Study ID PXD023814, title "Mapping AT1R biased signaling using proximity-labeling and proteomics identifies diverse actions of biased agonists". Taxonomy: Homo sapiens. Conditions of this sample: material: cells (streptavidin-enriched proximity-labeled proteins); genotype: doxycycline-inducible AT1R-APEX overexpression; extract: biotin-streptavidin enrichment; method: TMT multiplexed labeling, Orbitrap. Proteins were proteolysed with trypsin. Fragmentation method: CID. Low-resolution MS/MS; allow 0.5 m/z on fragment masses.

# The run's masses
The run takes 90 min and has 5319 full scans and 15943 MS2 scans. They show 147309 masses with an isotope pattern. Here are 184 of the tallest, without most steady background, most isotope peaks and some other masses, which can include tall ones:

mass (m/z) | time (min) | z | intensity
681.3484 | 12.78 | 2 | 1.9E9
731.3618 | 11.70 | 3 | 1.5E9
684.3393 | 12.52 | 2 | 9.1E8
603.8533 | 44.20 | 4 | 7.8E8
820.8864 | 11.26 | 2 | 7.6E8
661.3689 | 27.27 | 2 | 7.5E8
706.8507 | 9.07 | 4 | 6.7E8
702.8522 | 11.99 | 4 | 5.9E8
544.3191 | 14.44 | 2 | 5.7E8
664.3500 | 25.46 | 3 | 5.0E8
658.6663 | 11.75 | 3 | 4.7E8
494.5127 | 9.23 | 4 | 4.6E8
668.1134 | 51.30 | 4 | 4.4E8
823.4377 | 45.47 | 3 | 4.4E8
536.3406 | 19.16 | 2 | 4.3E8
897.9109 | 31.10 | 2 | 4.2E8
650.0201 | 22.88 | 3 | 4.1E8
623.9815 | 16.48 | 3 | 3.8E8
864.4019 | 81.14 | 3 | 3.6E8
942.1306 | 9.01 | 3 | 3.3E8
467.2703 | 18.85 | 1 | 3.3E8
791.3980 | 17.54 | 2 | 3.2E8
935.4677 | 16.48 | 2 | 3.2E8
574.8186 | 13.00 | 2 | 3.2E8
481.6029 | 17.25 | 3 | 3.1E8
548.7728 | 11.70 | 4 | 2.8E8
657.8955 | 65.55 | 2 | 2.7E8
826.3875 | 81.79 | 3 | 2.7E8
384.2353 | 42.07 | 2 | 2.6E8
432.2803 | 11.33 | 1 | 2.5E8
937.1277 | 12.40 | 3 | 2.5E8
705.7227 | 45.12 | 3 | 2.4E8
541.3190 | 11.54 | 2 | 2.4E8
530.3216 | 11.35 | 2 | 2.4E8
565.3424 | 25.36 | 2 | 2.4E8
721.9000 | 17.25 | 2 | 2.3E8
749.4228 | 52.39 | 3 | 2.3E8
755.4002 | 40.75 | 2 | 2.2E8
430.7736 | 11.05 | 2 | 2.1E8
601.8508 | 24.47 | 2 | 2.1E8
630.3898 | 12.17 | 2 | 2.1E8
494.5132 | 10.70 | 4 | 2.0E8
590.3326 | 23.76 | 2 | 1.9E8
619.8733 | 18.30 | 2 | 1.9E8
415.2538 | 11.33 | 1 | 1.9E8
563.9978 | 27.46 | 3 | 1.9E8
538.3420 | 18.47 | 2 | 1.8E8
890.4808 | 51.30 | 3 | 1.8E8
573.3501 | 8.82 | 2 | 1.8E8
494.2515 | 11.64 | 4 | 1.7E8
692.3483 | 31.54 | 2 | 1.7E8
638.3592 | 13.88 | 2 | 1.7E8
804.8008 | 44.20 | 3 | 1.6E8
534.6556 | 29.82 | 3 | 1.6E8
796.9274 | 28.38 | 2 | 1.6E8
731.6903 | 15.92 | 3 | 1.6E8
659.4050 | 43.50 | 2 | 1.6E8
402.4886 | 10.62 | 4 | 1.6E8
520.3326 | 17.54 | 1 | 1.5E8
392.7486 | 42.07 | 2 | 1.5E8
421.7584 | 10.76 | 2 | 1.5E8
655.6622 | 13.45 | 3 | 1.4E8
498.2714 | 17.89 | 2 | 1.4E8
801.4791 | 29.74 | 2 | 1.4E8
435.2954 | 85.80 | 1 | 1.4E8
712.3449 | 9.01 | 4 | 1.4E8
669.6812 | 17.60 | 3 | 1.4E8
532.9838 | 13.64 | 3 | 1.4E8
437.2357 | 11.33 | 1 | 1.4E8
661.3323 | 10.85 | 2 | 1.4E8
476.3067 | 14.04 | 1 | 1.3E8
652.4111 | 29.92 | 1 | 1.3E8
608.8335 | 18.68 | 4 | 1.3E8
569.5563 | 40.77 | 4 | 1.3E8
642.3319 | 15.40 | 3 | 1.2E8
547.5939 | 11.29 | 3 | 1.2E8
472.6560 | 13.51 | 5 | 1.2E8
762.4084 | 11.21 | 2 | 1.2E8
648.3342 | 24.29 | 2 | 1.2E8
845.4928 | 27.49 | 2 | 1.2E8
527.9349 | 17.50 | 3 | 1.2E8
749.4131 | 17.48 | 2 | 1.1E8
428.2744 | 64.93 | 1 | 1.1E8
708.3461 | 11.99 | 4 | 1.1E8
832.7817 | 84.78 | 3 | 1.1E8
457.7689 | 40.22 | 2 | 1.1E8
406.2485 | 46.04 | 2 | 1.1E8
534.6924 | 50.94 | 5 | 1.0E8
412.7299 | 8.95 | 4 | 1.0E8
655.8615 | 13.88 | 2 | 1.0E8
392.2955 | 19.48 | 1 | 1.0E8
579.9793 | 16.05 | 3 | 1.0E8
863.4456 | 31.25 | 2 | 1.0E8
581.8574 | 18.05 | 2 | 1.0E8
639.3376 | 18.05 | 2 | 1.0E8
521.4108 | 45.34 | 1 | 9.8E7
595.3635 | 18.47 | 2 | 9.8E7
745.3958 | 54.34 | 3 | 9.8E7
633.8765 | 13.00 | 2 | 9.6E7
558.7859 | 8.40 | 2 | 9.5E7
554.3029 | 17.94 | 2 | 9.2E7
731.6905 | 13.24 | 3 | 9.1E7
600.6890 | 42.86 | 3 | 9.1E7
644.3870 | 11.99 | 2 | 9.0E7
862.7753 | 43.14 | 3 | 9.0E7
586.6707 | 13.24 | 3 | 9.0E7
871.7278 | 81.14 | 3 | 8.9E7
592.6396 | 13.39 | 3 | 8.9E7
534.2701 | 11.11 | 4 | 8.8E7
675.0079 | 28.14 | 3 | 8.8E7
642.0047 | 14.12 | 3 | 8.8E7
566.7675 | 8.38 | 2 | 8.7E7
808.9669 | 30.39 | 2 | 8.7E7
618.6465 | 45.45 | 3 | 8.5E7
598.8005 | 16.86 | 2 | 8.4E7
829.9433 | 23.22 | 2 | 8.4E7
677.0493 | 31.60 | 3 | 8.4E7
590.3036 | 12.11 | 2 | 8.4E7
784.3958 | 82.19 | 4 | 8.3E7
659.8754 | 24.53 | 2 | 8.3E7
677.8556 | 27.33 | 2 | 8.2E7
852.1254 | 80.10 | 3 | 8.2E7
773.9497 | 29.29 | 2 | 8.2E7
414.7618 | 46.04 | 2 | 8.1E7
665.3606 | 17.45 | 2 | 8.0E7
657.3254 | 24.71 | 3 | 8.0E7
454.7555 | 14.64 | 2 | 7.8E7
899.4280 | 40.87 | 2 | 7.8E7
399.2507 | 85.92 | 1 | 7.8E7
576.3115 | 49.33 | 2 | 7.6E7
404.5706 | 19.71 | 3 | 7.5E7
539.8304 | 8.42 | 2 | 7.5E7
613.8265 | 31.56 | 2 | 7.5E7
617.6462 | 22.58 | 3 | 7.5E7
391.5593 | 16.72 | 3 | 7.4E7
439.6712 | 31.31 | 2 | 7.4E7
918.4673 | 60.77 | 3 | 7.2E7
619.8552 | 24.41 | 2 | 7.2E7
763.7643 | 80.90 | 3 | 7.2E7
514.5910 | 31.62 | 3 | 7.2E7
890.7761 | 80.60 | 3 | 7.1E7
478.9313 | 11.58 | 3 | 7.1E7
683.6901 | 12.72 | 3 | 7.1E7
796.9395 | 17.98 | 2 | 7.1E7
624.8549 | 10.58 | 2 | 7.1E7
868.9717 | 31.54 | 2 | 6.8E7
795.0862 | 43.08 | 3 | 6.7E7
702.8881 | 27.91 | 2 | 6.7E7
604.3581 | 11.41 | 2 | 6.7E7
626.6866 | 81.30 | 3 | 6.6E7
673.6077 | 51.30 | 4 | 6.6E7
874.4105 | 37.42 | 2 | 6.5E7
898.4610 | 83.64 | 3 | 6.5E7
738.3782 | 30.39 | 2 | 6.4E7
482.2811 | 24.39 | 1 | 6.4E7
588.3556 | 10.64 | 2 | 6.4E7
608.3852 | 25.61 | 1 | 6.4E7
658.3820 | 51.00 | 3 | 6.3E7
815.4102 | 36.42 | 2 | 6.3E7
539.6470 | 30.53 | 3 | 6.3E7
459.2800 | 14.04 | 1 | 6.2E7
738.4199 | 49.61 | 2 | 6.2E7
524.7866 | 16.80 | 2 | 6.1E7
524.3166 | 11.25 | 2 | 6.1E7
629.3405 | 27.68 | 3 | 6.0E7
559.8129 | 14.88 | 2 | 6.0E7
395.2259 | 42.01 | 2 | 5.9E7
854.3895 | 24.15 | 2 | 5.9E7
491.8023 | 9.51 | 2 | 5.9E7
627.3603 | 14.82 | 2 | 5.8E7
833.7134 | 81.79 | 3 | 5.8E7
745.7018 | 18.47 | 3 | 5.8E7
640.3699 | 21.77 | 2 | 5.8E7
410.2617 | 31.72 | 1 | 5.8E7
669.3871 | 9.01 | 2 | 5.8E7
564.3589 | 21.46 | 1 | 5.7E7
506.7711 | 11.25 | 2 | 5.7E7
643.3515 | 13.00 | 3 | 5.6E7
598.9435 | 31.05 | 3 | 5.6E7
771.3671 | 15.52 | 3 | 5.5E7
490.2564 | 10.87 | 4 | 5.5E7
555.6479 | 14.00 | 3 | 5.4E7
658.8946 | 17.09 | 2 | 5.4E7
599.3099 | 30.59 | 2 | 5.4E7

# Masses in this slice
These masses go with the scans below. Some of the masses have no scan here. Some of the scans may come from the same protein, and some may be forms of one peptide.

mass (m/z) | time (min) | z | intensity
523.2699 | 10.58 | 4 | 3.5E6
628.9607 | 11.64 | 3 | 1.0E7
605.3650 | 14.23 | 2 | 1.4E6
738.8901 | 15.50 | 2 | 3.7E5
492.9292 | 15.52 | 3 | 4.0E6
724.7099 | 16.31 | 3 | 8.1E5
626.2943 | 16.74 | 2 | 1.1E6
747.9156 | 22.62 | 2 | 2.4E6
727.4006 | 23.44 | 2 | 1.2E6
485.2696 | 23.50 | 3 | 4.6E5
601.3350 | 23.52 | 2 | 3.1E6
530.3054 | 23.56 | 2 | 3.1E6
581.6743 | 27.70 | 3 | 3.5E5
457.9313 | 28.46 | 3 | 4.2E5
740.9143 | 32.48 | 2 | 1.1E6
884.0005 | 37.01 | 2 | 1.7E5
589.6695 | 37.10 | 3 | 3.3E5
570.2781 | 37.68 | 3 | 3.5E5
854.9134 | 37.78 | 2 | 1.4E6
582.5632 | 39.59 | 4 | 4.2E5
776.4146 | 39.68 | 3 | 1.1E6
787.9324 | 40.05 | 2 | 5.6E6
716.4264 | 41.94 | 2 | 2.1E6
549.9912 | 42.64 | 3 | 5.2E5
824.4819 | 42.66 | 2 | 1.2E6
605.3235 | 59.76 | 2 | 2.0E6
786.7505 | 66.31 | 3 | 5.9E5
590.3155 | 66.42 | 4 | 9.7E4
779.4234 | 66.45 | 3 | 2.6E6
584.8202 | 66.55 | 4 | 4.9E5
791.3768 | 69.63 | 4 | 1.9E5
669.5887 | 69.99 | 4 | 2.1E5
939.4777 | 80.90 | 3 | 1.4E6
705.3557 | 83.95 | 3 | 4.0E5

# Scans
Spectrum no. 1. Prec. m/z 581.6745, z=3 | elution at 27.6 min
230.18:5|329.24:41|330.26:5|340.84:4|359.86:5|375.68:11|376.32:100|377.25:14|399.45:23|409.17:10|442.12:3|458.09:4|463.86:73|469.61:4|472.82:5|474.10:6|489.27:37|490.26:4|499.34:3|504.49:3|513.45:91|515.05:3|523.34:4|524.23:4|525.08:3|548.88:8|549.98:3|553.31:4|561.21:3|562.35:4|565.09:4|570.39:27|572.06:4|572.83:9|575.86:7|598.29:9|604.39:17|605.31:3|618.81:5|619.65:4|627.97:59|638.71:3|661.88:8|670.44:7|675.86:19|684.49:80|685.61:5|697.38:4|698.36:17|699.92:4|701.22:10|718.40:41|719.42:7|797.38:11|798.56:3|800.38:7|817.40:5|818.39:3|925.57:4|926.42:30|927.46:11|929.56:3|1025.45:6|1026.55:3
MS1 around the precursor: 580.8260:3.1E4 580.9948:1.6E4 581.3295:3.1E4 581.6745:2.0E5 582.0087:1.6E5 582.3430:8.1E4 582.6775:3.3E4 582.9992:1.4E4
Annotated peaks:
376.32 → y1 +K(+229.16)
489.27 → y2 +I
604.39 → y3 +D
718.40 → y4 +N
817.40 → y5 +V
523.34 → y7++ +VE
329.24 → b1 +(+229.16)-V
698.36 → b5
797.38 → b6 +V
399.45 → b6++
926.42 → b7 +E
463.86 → b7++
1025.45 → b8 +V
513.45 → b8++
627.97 → b10++ +ND
684.49 → b11++ +I
409.17 → y5++ or b2-NH3
570.39 → b4 or b9++
675.86 → b11-H2O++ or b11-NH3++
377.25 → y1 isotope
490.26 → y2 isotope
605.31 → y3 isotope
719.42 → y4 isotope
798.56 → b6 isotope
818.39 → y5 isotope
927.46 → b7 isotope
1026.55 → b8 isotope
Proposed peptide: (+229.16)-VPGSQVEVNDIK(+229.16) [almost certain, 99%]
From: SLIT-ROBO Rho GTPase-activating protein 3 (SRGAP3, O43295)

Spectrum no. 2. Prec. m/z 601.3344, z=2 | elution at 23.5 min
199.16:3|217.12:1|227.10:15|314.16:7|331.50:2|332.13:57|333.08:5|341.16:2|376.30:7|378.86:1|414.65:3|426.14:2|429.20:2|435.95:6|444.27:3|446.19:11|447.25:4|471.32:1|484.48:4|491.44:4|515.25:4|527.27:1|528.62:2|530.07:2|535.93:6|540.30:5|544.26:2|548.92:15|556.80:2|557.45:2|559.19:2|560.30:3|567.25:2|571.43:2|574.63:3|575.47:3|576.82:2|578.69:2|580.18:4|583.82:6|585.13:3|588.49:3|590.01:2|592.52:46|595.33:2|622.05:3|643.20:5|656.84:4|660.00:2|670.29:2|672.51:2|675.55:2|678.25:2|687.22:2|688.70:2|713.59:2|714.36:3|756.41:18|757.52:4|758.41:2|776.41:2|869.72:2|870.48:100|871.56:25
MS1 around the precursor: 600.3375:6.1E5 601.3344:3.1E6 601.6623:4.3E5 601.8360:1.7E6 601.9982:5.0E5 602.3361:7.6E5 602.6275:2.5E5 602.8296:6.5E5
Annotated peaks:
332.13 → y3 +PES
446.19 → y4 +N
559.19 → y5 +L
687.22 → y6 +Q
444.27 → b2 +(+229.16)-TL
515.25 → b3 +A
756.41 → b5 +QL
870.48 → b6 +N
314.16 → y3-H2O
429.20 → y4-NH3
592.52 → prec-H2O++
447.25 → y4 isotope
757.52 → b5 isotope
871.56 → b6 isotope
Proposed peptide: (+229.16)-TLAQLNPES [almost certain, 99%]
From: Glucose-6-phosphate isomerase (GPI, P06744)

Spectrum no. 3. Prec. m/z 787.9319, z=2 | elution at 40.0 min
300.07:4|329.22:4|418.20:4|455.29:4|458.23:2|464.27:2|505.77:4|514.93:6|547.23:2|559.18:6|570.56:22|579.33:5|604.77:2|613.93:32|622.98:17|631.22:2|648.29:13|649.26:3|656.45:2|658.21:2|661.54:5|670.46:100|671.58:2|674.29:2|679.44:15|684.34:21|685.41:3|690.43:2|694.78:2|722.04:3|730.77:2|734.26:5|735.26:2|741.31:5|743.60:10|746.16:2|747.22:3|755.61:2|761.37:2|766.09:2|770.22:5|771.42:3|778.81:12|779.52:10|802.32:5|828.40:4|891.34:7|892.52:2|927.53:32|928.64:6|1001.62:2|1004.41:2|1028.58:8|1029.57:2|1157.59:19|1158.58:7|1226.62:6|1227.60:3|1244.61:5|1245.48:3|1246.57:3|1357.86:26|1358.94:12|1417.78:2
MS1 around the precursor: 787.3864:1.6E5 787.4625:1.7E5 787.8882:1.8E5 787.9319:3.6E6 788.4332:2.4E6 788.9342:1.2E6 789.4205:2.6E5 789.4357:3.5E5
Annotated peaks:
418.20 → y4
547.23 → y5 +E
648.29 → y6 +T
747.22 → y7 +V
891.34 → y9 +GS
1246.57 → y12 +NQI
329.22 → b1 +(+229.16)-V
684.34 → b4 +NQI
741.31 → b5 +G
828.40 → b6 +S
927.53 → b7 +V
1028.58 → b8 +T
1157.59 → b9 +E
1244.61 → b10 +S
1357.86 → b11 +I
631.22 → y6-NH3
1226.62 → b10-H2O
656.45 → a4
778.81 → prec-H2O++
649.26 → y6 isotope
685.41 → b4 isotope
892.52 → y9 isotope
928.64 → b7 isotope
1029.57 → b8 isotope
1158.58 → b9 isotope
1245.48 → b10 isotope
1358.94 → b11 isotope
Proposed peptide: (+229.16)-VNQIGSVTESIQA [about even, 50%]; or (+229.16)-VNQIGSVTESLQA [about even, 50%]
Leucine and isoleucine cannot be told apart here.
From: Alpha-enolase (ENO1, P06733) (or a close relative)

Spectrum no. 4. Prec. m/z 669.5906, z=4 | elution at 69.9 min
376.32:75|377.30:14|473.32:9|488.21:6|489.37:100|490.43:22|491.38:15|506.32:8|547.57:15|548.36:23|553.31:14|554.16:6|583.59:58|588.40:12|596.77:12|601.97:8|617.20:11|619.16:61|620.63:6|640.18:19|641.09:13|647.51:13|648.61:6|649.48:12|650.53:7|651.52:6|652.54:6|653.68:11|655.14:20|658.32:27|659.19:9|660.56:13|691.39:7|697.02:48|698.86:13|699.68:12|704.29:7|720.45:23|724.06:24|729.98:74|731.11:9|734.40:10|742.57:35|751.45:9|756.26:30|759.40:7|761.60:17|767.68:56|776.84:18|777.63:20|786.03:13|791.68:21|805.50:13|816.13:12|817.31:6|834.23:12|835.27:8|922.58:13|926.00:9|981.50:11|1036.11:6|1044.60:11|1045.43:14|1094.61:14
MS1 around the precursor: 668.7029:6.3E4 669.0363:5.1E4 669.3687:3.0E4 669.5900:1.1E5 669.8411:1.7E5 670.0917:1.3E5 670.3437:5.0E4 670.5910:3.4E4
Annotated peaks:
376.32 → y1 +K(+229.16)
489.37 → y2 +L
588.40 → y3 +V
720.45 → y11++
756.26 → y12++ +A
791.68 → y13++ +A
981.50 → b7
1094.61 → b8 +L
583.59 → b9++ +A
619.16 → b10++ +A
698.86 → b11++ +C(+57.02)
742.57 → b12++ +S
786.03 → b13++ +S
922.58 → b16++ +GDT
1044.60 → b18++ +DE
490.43 → y2 isotope
Proposed peptide: (+229.16)-FDDGAVFLAAC(+57.02)SSGDTDEVLK(+229.16) [almost certain, 99%]
From: Protein phosphatase 1 regulatory subunit 12A (PPP1R12A, O14974)

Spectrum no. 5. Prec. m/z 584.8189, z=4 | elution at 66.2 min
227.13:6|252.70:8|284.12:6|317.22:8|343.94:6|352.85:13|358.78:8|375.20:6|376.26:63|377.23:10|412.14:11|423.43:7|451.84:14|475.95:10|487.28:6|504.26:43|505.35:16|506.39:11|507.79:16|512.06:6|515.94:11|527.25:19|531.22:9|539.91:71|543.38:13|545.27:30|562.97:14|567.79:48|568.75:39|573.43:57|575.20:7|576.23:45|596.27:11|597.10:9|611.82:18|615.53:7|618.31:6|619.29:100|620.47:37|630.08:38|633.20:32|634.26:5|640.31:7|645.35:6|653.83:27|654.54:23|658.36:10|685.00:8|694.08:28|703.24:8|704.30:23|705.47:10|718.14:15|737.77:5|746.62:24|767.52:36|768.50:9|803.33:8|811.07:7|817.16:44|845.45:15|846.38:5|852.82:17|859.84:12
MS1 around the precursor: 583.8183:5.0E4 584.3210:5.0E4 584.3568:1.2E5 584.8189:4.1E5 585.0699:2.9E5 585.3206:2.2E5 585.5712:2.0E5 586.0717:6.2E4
Annotated peaks:
376.26 → y1 +K(+229.16)
504.26 → y2 +Q
252.70 → y2++
633.20 → y3 +E
317.22 → y3++
704.30 → y4 +A
352.85 → y4++
803.33 → y5 +V
475.95 → y6++ +F
539.91 → y8++ +GA
596.27 → y9++ +I
653.83 → y10++ +D
718.14 → y11++ +Q
746.62 → y12++ +G
811.07 → y13++ +E
859.84 → y14++ +P
619.29 → b3 +(+229.16)-EFL
845.45 → b5 +PE
573.43 → b8++ +GQD
630.08 → b9++ +I
658.36 → b10++ +G
694.08 → b11++ +A
767.52 → b12++ +F
817.16 → b13++ +V
487.28 → y2-NH3
377.23 → y1 isotope
505.35 → y2 isotope
620.47 → b3 isotope
634.26 → y3 isotope
705.47 → y4 isotope
846.38 → b5 isotope
Proposed peptide: (+229.16)-EFLPEGQDIGAFVAEQK(+229.16) [almost certain, 99%]
From: Eukaryotic translation initiation factor 4 gamma 1 (EIF4G1, Q04637)

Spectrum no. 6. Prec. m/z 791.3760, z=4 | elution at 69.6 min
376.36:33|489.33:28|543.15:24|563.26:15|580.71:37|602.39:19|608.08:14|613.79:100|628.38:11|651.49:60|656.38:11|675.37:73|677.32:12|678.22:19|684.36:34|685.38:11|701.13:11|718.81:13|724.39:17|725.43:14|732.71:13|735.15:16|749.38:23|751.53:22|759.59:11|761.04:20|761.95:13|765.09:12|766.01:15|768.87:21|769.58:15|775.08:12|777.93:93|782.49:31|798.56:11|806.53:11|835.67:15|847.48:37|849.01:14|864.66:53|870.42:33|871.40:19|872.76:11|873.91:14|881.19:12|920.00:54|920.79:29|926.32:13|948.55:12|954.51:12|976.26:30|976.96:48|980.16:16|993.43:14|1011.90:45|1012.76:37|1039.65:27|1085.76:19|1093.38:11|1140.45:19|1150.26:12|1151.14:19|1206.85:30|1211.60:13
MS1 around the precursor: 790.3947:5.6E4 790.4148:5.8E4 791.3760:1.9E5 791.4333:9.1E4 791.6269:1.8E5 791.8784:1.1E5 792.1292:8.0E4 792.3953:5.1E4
Annotated peaks:
563.26 → y4
678.22 → y5 +D
864.66 → y6 +W
993.43 → y7 +E
1140.45 → y8 +F
1211.60 → y9 +A
954.51 → y15++
628.38 → b9++
749.38 → b11++ +LE
806.53 → b12++ +N
870.42 → b13++ +Q
920.00 → b14++ +V
976.96 → b15++ +I
1011.90 → b16++ +A
1085.76 → b17++ +F
1150.26 → b18++ +E
Proposed peptide: (+229.16)-LHAC(+57.02)TEEGQLENQVIAFEWDEMQR [almost certain, 99%]
From: Sorting nexin-27 (SNX27, Q96L92)

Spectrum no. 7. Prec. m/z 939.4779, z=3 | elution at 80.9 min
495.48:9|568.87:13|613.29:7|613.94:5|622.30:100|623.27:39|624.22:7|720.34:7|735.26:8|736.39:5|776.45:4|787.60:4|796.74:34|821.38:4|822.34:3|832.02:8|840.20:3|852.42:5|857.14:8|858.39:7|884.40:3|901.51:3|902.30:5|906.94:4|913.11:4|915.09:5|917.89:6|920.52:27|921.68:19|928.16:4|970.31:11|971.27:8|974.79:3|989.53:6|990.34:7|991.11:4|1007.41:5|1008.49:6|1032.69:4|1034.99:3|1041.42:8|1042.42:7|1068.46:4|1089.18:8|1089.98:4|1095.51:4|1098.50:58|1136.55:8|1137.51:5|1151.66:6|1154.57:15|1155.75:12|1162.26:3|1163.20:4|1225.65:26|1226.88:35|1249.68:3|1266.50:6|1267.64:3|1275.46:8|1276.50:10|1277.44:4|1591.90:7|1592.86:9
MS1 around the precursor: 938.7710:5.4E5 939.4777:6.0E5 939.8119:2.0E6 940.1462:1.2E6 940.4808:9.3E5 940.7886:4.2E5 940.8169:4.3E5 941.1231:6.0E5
Annotated peaks:
622.30 → y6
735.26 → y7 +L
1151.66 → y11
1266.50 → y12 +D
796.74 → y15++ +PDI
832.02 → y16++ +A
1163.20 → y22++
720.34 → b4
821.38 → b5 +T
920.52 → b6 +V
1007.41 → b7 +S
1154.57 → b8 +F
1225.65 → b9 +A
1041.42 → b17++
1098.50 → b18++ +L
1136.55 → b8-H2O
623.27 → y6 isotope
736.39 → y7 isotope
921.68 → b6 isotope
1155.75 → b8 isotope
1267.64 → y12 isotope
Proposed peptide: (+229.16)-YVDLTVSFAPDIDGDEDLPGPPVR [highly likely, 90%]
From: Ubiquitin-like modifier-activating enzyme 6 (UBA6, A0AVT1)

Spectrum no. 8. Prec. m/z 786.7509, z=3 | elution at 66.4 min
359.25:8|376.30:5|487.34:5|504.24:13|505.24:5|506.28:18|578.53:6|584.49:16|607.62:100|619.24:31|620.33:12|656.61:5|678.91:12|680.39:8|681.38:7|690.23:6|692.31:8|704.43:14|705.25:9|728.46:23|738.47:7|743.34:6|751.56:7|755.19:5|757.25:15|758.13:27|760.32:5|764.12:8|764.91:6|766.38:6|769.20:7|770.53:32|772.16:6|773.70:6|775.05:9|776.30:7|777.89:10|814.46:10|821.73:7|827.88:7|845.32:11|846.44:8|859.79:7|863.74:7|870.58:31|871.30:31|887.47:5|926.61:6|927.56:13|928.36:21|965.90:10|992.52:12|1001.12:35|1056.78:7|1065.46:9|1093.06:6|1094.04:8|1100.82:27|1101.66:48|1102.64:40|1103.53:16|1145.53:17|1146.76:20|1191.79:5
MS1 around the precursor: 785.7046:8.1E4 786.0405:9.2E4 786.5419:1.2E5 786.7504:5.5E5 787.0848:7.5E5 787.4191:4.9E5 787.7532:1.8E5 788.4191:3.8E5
Annotated peaks: none
Proposed peptide: unidentified

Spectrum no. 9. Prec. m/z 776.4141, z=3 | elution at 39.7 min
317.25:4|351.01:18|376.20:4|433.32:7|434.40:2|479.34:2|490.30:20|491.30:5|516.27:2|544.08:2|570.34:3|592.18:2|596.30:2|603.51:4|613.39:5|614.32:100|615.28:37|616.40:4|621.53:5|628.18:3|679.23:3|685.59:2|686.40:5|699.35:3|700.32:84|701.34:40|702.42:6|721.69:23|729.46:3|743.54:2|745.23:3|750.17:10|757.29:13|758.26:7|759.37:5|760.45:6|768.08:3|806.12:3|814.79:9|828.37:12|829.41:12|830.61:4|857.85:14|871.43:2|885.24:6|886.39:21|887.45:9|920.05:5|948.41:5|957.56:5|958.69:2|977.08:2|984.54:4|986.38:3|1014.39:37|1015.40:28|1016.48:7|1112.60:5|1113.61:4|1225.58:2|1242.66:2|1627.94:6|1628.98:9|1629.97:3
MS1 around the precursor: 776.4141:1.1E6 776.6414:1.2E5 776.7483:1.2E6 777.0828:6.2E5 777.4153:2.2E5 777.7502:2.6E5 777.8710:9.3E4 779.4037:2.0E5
Annotated peaks:
376.20 → y1 +K(+229.16)
433.32 → y2 +G
490.30 → y3 +G
603.51 → y4 +L
700.32 → y5 +P
351.01 → y5++
829.41 → y6 +E
886.39 → y7 +G
479.34 → y8++ +A
544.08 → y9++ +E
857.85 → y14++
317.25 → b1 +(+229.16)-S
614.32 → b4 +PTV
871.43 → b6 +PC(+57.02)
984.54 → b7 +L
1112.60 → b8 +Q
621.53 → b9++ +E
721.69 → b11++ +EA
750.17 → b12++ +G
814.79 → b13++ +E
596.30 → b4-H2O
434.40 → y2 isotope
491.30 → y3 isotope
615.28 → b4 isotope
701.34 → y5 isotope
830.61 → y6 isotope
887.45 → y7 isotope
1113.61 → b8 isotope
Proposed peptide: (+229.16)-SPTVPC(+57.02)LQEEAGEPLGGK(+229.16) [almost certain, 99%]
From: Pleckstrin homology domain-containing family G member 3 (PLEKHG3, A1L390)

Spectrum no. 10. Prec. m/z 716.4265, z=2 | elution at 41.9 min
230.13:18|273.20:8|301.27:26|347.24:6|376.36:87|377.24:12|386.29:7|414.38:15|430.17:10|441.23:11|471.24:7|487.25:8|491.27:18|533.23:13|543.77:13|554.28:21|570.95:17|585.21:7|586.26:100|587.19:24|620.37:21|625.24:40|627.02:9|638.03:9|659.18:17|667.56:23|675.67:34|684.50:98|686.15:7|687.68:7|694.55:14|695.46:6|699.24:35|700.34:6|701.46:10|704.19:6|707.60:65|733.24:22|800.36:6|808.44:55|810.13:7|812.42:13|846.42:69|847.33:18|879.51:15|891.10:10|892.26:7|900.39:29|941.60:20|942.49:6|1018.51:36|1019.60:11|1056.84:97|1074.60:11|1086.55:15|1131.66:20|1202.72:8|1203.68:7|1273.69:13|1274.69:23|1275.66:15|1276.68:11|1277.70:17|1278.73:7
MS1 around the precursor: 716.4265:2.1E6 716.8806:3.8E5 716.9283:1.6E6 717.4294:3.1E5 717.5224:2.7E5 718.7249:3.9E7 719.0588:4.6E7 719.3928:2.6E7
Annotated peaks:
376.36 → y1 +K(+229.16)
491.27 → y2 +D
620.37 → y3 +E
733.24 → y4 +L
846.42 → y5 +I
1018.51 → y7 +GD
1131.66 → y8 +I
301.27 → b1 +(+229.16)-A
414.38 → b2 +I
471.24 → b3 +G
586.26 → b4 +D
699.24 → b5 +I
812.42 → b6 +L
941.60 → b7 +E
273.20 → a1
386.29 → a2
707.60 → prec-H2O++
377.24 → y1 isotope
587.19 → b4 isotope
700.34 → b5 isotope
847.33 → y5 isotope
942.49 → b7 isotope
1019.60 → y7 isotope
Proposed peptide: (+229.16)-AIGDILEDK(+229.16) [almost certain, 99%]
From: Thioredoxin reductase 1, cytoplasmic (TXNRD1, Q16881)

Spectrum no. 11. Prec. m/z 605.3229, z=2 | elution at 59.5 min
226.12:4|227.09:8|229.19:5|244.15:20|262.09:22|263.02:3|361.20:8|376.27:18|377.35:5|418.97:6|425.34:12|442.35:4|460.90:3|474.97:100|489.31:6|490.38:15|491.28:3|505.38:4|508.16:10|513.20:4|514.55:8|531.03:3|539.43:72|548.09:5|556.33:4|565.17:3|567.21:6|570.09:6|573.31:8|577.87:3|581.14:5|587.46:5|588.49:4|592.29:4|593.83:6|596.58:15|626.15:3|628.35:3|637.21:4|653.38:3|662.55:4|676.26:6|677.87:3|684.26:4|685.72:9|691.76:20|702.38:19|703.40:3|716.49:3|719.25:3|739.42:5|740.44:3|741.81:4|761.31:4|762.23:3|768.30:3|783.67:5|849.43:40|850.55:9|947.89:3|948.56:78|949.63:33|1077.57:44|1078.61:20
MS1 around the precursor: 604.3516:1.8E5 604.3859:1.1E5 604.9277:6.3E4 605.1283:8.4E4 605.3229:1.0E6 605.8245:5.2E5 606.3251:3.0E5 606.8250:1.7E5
Annotated peaks:
262.09 → y2 +EN
361.20 → y3 +V
508.16 → y4 +F
637.21 → y5 +E
768.30 → y6 +M
442.35 → b2 +(+229.16)-VL
573.31 → b3 +M
702.38 → b4 +E
849.43 → b5 +F
948.56 → b6 +V
1077.57 → b7 +E
244.15 → y2-H2O
596.58 → prec-H2O++
703.40 → b4 isotope
850.55 → b5 isotope
949.63 → b6 isotope
1078.61 → b7 isotope
Proposed peptide: (+229.16)-VLMEFVEN [almost certain, 99%]
From: Choline transporter-like protein 1 (SLC44A1, Q8WWI5)

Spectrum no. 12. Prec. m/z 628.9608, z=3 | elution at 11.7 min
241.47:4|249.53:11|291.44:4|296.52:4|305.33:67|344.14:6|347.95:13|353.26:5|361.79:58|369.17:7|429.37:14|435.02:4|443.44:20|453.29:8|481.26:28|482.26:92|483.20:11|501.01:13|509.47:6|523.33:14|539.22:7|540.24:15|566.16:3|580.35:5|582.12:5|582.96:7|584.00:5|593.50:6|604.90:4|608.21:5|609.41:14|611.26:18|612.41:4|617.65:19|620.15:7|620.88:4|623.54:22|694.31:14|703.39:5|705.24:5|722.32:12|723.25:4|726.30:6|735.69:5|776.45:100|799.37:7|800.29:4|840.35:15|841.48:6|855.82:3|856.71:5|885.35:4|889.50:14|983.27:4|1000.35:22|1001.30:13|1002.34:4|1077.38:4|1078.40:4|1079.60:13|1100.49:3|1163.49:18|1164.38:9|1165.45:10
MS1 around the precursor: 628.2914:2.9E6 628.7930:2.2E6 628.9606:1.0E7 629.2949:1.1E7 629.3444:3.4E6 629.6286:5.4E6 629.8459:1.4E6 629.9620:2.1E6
Annotated peaks:
611.26 → y4
726.30 → y5 +D
840.35 → y6 +N
1000.35 → y7 +C(+57.02)
501.01 → y7++
1163.49 → y8 +Y
582.12 → y8++
344.14 → b1 +(+229.16)-N
481.26 → b2 +H
609.41 → b3 +Q
305.33 → b3++
722.32 → b4 +L
361.79 → b4++
885.35 → b5 +Y
443.44 → b5++
523.33 → b6++ +C(+57.02)
580.35 → b7++ +N
799.37 → b10++ +DC(+57.02)Y
855.82 → b11++ +L
453.29 → a2
612.41 → y4 isotope
723.25 → b4 isotope
841.48 → y6 isotope
1001.30 → y7 isotope
1164.38 → y8 isotope
Proposed peptide: (+229.16)-NHQLYC(+57.02)NDC(+57.02)YLR [almost certain, 99%]
From: LIM domain only protein 7 (LMO7, Q8WWI1)

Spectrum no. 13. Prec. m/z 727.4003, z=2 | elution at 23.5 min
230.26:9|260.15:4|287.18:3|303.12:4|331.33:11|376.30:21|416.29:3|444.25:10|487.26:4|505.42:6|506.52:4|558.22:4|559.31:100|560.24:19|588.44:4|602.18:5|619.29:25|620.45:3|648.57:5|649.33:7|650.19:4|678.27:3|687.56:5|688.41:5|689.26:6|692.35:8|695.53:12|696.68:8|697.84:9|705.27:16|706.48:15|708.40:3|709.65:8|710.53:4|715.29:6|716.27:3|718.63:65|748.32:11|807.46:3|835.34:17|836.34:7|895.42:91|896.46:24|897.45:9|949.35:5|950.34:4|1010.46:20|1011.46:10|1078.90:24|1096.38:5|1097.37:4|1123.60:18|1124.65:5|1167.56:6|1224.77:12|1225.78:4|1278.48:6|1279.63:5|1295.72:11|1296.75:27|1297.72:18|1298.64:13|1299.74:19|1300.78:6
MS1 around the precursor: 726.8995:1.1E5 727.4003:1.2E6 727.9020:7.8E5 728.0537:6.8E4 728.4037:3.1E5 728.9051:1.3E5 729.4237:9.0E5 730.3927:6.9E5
Annotated peaks:
376.30 → y1 +K(+229.16)
505.42 → y2 +E
619.29 → y3 +N
748.32 → y4 +E
895.42 → y5 +F
1010.46 → y6 +D
1123.60 → y7 +L
331.33 → b1 +(+229.16)-T
444.25 → b2 +L
559.31 → b3 +D
835.34 → b5 +FE
949.35 → b6 +N
487.26 → y2-H2O
688.41 → b4-H2O
303.12 → a1
416.29 → a2
807.46 → a5
718.63 → prec-H2O++
560.24 → b3 isotope
620.45 → y3 isotope
836.34 → b5 isotope
896.46 → y5 isotope
950.34 → b6 isotope
1011.46 → y6 isotope
1124.65 → y7 isotope
Proposed peptide: (+229.16)-TLDFENEK(+229.16) [almost certain, 99%]
From: Centrosomal protein of 55 kDa (CEP55, Q53EZ4)

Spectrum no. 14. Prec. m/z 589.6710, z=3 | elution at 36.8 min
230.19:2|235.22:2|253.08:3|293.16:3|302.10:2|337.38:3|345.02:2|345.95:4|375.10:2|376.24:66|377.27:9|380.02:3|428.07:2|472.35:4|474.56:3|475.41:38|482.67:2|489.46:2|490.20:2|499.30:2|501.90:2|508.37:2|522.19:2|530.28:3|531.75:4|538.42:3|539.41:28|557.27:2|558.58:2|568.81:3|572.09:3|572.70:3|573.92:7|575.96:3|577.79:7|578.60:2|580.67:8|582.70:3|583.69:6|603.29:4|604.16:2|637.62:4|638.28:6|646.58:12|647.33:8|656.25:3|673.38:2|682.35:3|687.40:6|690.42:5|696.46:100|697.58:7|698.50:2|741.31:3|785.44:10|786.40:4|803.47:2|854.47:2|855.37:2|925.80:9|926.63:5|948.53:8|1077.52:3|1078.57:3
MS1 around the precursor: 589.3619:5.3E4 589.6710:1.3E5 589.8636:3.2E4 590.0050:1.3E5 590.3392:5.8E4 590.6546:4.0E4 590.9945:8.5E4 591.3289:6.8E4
Annotated peaks:
376.24 → y1 +K(+229.16)
475.41 → y2 +V
603.29 → y3 +Q
690.42 → y4 +S
472.35 → b2 +(+229.16)-EI
785.44 → b5 +IAE
948.53 → b6 +Y
1077.52 → b7 +E
539.41 → b7++
646.58 → b9++ +SQ
696.46 → b10++ +V
530.28 → b7-H2O++
687.40 → b10-H2O++
377.27 → y1 isotope
604.16 → y3 isotope
786.40 → b5 isotope
Proposed peptide: (+229.16)-EIIAEYESQVK(+229.16) [almost certain, 99%]
From: SLIT-ROBO Rho GTPase-activating protein 1 (SRGAP1, Q7Z6B7)

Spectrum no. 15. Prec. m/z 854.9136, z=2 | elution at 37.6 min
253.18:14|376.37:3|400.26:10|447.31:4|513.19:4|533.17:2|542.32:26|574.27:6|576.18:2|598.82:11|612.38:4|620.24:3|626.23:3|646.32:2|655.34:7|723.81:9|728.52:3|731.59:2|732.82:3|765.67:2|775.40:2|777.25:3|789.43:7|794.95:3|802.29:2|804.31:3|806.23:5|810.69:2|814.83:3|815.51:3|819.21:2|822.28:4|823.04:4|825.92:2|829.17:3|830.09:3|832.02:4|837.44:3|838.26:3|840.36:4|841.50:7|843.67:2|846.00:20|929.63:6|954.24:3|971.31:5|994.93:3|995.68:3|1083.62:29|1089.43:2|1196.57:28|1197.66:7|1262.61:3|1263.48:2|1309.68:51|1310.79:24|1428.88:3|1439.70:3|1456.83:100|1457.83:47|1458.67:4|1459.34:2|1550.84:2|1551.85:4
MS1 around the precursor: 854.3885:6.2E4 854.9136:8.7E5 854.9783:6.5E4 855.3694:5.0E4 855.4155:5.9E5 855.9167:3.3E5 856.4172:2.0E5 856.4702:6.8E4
Annotated peaks:
253.18 → y2 +PH
400.26 → y3 +F
513.19 → y4 +I
620.24 → b3 +(+229.16)-TC(+57.02)E
840.36 → b5 +GY
1083.62 → b7 +NE
1196.57 → b8 +I
1309.68 → b9 +I
1456.83 → b10 +F
1439.70 → b10-NH3
846.00 → prec-H2O++
1197.66 → b8 isotope
1310.79 → b9 isotope
1457.83 → b10 isotope
Proposed peptide: (+229.16)-TC(+57.02)EGYNEIIFPH [almost certain, 99%]
From: Sorting nexin-27 (SNX27, Q96L92)

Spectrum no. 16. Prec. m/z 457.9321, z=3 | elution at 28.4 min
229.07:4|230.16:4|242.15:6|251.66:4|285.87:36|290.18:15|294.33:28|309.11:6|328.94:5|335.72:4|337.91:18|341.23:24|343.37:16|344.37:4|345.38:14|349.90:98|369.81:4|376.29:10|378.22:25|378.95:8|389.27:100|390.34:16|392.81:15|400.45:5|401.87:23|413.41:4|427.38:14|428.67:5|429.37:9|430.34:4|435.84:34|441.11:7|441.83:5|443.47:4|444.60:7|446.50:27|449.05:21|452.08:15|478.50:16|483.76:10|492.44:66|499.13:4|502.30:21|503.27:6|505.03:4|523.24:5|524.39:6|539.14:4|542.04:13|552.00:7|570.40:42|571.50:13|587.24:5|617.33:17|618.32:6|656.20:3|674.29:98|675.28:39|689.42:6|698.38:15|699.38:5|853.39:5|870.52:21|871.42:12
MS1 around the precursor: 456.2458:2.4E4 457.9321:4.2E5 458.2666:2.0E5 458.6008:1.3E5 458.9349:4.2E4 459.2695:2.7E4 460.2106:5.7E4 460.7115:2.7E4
Annotated peaks:
290.18 → y2 +DR
389.27 → y3 +V
502.30 → y4 +I
251.66 → y4++
617.33 → y5 +D
309.11 → y5++
674.29 → y6 +G
337.91 → y6++
401.87 → y7++ +Q
343.37 → b1 +(+229.16)-I
570.40 → b3 +NL
285.87 → b3++
698.38 → b4 +Q
349.90 → b4++
378.22 → b5++ +G
870.52 → b6 +D
435.84 → b6++
492.44 → b7++ +I
542.04 → b8++ +V
392.81 → y7-H2O++
429.37 → a2
452.08 → prec-H2O+++
390.34 → y3 isotope
503.27 → y4 isotope
571.50 → b3 isotope
618.32 → y5 isotope
675.28 → y6 isotope
699.38 → b4 isotope
871.42 → b6 isotope
Proposed peptide: (+229.16)-INLQGDIVDR [almost certain, 99%]
From: Alpha-adducin (ADD1, P35611)

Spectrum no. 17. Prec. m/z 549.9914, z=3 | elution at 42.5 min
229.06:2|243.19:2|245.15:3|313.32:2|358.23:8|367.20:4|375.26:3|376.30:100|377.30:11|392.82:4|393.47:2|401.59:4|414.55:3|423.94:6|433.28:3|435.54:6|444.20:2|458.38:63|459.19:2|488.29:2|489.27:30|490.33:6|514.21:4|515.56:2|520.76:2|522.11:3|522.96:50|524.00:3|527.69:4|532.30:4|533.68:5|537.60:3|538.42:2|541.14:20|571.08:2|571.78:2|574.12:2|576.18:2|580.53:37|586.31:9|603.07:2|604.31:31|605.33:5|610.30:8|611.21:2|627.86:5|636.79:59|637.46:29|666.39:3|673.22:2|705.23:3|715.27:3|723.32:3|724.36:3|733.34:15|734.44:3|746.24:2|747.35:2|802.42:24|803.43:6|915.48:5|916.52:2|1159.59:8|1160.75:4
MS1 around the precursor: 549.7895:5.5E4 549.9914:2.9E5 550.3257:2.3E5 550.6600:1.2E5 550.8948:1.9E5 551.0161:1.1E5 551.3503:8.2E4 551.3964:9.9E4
Annotated peaks:
376.30 → y1 +K(+229.16)
489.27 → y2 +L
245.15 → y2++
604.31 → y3 +D
733.34 → y4 +E
367.20 → y4++
423.94 → y5++ +I
586.31 → b4
802.42 → b6 +SE
915.48 → b7 +I
458.38 → b7++
522.96 → b8++ +E
1159.59 → b9 +D
580.53 → b9++
636.79 → b10++ +L
358.23 → y1-H2O
715.27 → y4-H2O
627.86 → b10-H2O++
377.30 → y1 isotope
490.33 → y2 isotope
605.33 → y3 isotope
734.44 → y4 isotope
803.43 → b6 isotope
916.52 → b7 isotope
1160.75 → b9 isotope
Proposed peptide: (+229.16)-ALTASEIEDLK(+229.16) [almost certain, 99%]
From: Hyaluronan mediated motility receptor (HMMR, O75330)

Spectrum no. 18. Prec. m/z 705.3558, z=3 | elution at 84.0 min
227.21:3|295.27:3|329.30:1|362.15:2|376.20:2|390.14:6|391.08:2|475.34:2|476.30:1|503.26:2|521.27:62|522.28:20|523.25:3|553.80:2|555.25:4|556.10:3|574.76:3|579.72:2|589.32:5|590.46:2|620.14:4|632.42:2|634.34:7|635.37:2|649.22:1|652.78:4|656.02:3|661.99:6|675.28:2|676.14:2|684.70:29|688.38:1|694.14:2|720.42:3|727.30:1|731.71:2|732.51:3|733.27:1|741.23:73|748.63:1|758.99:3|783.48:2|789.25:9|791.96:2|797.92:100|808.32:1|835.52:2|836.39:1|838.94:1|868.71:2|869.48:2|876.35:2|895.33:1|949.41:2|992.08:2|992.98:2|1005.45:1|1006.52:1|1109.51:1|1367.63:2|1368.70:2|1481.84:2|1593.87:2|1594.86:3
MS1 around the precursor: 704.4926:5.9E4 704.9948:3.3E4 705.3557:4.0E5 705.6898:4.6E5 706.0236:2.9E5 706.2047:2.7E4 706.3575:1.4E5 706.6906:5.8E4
Annotated peaks:
521.27 → y4
634.34 → y5 +I
589.32 → b3 +(+229.16)-VFI
720.42 → b4 +M
1109.51 → b7 +DNC(+57.02)
555.25 → b7++
1367.63 → b9 +EE
684.70 → b9++
741.23 → b10++ +L
992.08 → b14++
503.26 → y4-H2O
789.25 → b11-NH3++
522.28 → y4 isotope
590.46 → b3 isotope
635.37 → y5 isotope
Proposed peptide: (+229.16)-VFIMDNC(+57.02)EELIPEYL [highly likely, 90%]
From: Heat shock protein HSP 90-alpha (HSP90AA1, P07900)

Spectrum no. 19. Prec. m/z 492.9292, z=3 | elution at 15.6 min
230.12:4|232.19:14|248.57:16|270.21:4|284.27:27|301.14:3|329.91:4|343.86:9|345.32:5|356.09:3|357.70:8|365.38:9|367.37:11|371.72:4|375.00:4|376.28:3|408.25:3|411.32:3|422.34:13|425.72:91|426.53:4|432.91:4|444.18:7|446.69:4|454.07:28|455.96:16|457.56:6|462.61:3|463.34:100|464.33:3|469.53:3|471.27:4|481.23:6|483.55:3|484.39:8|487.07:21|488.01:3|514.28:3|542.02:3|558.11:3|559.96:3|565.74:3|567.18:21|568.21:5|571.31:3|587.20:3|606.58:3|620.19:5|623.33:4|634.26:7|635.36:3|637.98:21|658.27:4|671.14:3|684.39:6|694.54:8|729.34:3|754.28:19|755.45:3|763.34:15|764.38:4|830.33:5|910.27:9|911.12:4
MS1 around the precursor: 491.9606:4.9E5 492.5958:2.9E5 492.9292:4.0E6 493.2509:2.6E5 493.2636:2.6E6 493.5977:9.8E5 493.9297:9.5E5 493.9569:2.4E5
Annotated peaks:
232.19 → y2 +GR
345.32 → y3 +L
587.20 → b3 +(+229.16)-NQD
658.27 → b4 +A
729.34 → b5 +A
365.38 → b5++
484.39 → b7-H2O++
567.18 → y10++ or b8++
487.07 → prec-H2O+++
Proposed peptide: (+229.16)-NQDAAQQFLGR [highly likely, 95%]
From: Spectrin beta chain, non-erythrocytic 2 (SPTBN2, O15020)

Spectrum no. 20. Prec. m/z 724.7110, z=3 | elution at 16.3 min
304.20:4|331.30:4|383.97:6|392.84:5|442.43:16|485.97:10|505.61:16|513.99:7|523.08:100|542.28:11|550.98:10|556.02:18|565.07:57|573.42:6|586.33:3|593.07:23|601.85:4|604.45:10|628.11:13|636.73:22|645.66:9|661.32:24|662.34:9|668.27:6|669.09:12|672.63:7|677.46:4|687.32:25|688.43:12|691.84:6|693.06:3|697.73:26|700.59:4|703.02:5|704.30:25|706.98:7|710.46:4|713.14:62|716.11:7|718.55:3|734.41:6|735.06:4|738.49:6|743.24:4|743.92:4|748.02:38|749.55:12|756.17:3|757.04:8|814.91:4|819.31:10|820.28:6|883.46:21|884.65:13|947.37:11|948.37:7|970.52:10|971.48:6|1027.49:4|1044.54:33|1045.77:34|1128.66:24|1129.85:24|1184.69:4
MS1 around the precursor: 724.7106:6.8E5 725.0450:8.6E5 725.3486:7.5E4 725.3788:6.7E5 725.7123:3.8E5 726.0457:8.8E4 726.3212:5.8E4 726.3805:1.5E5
Annotated peaks:
304.20 → y2 +ER
661.32 → y5 +PM(+15.99)I
819.31 → y7 +AS
947.37 → y8 +Q
1044.54 → y9 +P
523.08 → y9++
573.42 → y10++ +T
601.85 → y11++ +G
645.66 → y12++ +S
743.24 → y14++ +PV
586.33 → b4
687.32 → b5 +T
883.46 → b7 +PV
442.43 → b7++
970.52 → b8 +S
485.97 → b8++
1027.49 → b9 +G
1128.66 → b10 +T
565.07 → b10++
677.46 → b12++ +PQ
713.14 → b13++ +A
734.41 → y14-H2O++
556.02 → b10-H2O++
604.45 → b11-H2O++
636.73 → y12-NH3++ or y12-H2O++
662.34 → y5 isotope
688.43 → b5 isotope
820.28 → y7 isotope
884.65 → b7 isotope
948.37 → y8 isotope
971.48 → b8 isotope
Proposed peptide: (+229.16)-TPASTPVSGTPQASPM(+15.99)IER [almost certain, 99%]
From: BAR/IMD domain-containing adapter protein 2-like 1 (BAIAP2L1, Q9UHR4)

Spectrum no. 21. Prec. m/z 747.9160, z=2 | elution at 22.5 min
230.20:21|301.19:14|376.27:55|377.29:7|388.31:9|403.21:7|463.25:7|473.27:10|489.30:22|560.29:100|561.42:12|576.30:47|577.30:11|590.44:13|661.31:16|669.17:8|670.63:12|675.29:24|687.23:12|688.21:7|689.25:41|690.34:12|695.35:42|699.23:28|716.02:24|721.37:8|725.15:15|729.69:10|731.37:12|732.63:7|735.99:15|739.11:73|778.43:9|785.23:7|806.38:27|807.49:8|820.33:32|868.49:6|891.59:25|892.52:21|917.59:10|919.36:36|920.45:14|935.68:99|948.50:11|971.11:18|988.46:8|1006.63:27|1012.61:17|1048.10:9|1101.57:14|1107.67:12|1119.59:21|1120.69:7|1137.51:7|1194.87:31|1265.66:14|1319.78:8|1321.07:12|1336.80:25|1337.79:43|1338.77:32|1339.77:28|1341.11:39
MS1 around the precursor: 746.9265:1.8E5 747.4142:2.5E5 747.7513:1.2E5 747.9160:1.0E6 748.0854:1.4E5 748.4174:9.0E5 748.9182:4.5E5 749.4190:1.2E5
Annotated peaks:
376.27 → y1 +K(+229.16)
489.30 → y2 +L
576.30 → y3 +S
675.29 → y4 +V
806.38 → y5 +M
935.68 → y6 +E
1107.67 → y8 +GD
301.19 → b1 +(+229.16)-A
388.31 → b2 +S
560.29 → b4 +GD
689.25 → b5 +E
820.33 → b6 +M
919.36 → b7 +V
1119.59 → b9 +SL
988.46 → b8-H2O
1101.57 → b9-H2O
661.31 → a5
739.11 → prec-H2O++
377.29 → y1 isotope
561.42 → b4 isotope
577.30 → y3 isotope
690.34 → b5 isotope
807.49 → y5 isotope
920.45 → b7 isotope
1120.69 → b9 isotope
Proposed peptide: (+229.16)-ASGDEMVSLK(+229.16) [almost certain, 99%]
From: Heat shock protein HSP 90-alpha (HSP90AA1, P07900)

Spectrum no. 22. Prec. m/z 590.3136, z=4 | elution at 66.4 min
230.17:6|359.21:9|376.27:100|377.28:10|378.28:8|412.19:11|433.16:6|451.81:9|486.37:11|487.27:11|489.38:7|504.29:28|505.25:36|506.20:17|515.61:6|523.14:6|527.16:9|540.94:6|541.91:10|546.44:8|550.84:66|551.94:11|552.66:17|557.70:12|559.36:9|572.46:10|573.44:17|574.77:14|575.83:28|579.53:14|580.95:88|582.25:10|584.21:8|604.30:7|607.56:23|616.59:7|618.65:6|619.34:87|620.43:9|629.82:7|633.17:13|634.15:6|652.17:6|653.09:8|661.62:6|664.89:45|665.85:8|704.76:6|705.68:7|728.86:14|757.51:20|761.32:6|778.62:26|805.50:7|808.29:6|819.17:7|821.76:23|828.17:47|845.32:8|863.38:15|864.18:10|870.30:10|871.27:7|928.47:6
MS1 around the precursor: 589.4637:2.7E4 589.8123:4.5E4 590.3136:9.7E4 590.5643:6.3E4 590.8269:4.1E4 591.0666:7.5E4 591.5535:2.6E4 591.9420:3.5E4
Annotated peaks: none
Proposed peptide: none found

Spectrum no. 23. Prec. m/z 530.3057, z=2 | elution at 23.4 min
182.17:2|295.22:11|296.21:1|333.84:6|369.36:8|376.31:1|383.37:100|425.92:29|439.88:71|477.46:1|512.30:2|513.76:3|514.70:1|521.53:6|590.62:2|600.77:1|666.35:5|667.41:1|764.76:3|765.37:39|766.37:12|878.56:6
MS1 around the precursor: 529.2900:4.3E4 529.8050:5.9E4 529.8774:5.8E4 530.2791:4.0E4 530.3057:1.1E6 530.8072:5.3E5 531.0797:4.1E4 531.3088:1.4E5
Annotated peaks:
182.17 → y1 +Y
295.22 → y2 +I
666.35 → b4
333.84 → b4++
765.37 → b5 +V
383.37 → b5++
878.56 → b6 +I
439.88 → b6++
521.53 → prec-H2O++
667.41 → b4 isotope
766.37 → b5 isotope
Proposed peptide: (+229.16)-HGLEVIY [highly likely, 95%]
From: Heat shock protein HSP 90-alpha (HSP90AA1, P07900) (or a close relative)

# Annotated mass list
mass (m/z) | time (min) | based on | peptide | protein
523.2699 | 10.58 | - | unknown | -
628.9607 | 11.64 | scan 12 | (+229.16)-NHQLYC(+57.02)NDC(+57.02)YLR | LMO7
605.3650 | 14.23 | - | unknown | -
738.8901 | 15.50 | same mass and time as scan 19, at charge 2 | (+229.16)-NQDAAQQFLGR | SPTBN2
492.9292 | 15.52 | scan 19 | (+229.16)-NQDAAQQFLGR | SPTBN2
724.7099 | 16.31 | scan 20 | (+229.16)-TPASTPVSGTPQASPM(+15.99)IER | BAIAP2L1
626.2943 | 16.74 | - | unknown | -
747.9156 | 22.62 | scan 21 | (+229.16)-ASGDEMVSLK(+229.16) | HSP90AA1
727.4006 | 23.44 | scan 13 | (+229.16)-TLDFENEK(+229.16) | CEP55
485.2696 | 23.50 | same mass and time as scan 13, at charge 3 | (+229.16)-TLDFENEK(+229.16) | CEP55
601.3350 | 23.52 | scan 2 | (+229.16)-TLAQLNPES | GPI
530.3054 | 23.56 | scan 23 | (+229.16)-HGLEVIY | HSP90AA1 (or a close relative)
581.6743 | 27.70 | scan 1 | (+229.16)-VPGSQVEVNDIK(+229.16) | SRGAP3
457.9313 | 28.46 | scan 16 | (+229.16)-INLQGDIVDR | ADD1
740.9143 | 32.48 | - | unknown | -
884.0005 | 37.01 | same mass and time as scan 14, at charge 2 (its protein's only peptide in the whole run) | (+229.16)-EIIAEYESQVK(+229.16) | SRGAP1 (rests on one peptide)
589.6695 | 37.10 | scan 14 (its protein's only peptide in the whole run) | (+229.16)-EIIAEYESQVK(+229.16) | SRGAP1 (rests on one peptide)
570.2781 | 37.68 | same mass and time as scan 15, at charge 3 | (+229.16)-TC(+57.02)EGYNEIIFPH | SNX27
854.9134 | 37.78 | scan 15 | (+229.16)-TC(+57.02)EGYNEIIFPH | SNX27
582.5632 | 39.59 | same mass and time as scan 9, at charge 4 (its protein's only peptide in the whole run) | (+229.16)-SPTVPC(+57.02)LQEEAGEPLGGK(+229.16) | PLEKHG3 (rests on one peptide)
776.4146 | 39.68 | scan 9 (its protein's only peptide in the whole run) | (+229.16)-SPTVPC(+57.02)LQEEAGEPLGGK(+229.16) | PLEKHG3 (rests on one peptide)
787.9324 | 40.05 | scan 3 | (+229.16)-VNQIGSVTESIQA (I or L uncertain) | ENO1 (or a close relative)
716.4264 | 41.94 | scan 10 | (+229.16)-AIGDILEDK(+229.16) | TXNRD1
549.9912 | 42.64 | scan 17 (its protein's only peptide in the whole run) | (+229.16)-ALTASEIEDLK(+229.16) | HMMR (rests on one peptide)
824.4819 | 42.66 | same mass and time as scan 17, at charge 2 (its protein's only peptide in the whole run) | (+229.16)-ALTASEIEDLK(+229.16) | HMMR (rests on one peptide)
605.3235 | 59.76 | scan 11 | (+229.16)-VLMEFVEN | SLC44A1
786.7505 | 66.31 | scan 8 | unknown | -
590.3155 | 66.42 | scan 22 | unknown | -
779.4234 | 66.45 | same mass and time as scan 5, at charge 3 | (+229.16)-EFLPEGQDIGAFVAEQK(+229.16) | EIF4G1
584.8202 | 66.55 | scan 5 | (+229.16)-EFLPEGQDIGAFVAEQK(+229.16) | EIF4G1
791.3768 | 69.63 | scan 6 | (+229.16)-LHAC(+57.02)TEEGQLENQVIAFEWDEMQR | SNX27
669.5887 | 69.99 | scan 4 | (+229.16)-FDDGAVFLAAC(+57.02)SSGDTDEVLK(+229.16) | PPP1R12A
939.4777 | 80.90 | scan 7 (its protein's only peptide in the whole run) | (+229.16)-YVDLTVSFAPDIDGDEDLPGPPVR | UBA6 (rests on one peptide)
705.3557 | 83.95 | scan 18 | (+229.16)-VFIMDNC(+57.02)EELIPEYL | HSP90AA1

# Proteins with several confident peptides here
- Scans 6 and 15: 2 peptides of Sorting nexin-27 (SNX27, Q96L92). These scans cover residues 420-431 and 453-476 of its 541 residues.
- Scans 18, 21 and 23: 3 peptides of Heat shock protein HSP 90-alpha (HSP90AA1, P07900). These scans cover residues 368-382, 469-478 and 514-520 of its 732 residues. 1 of the peptides could also come from a close relative.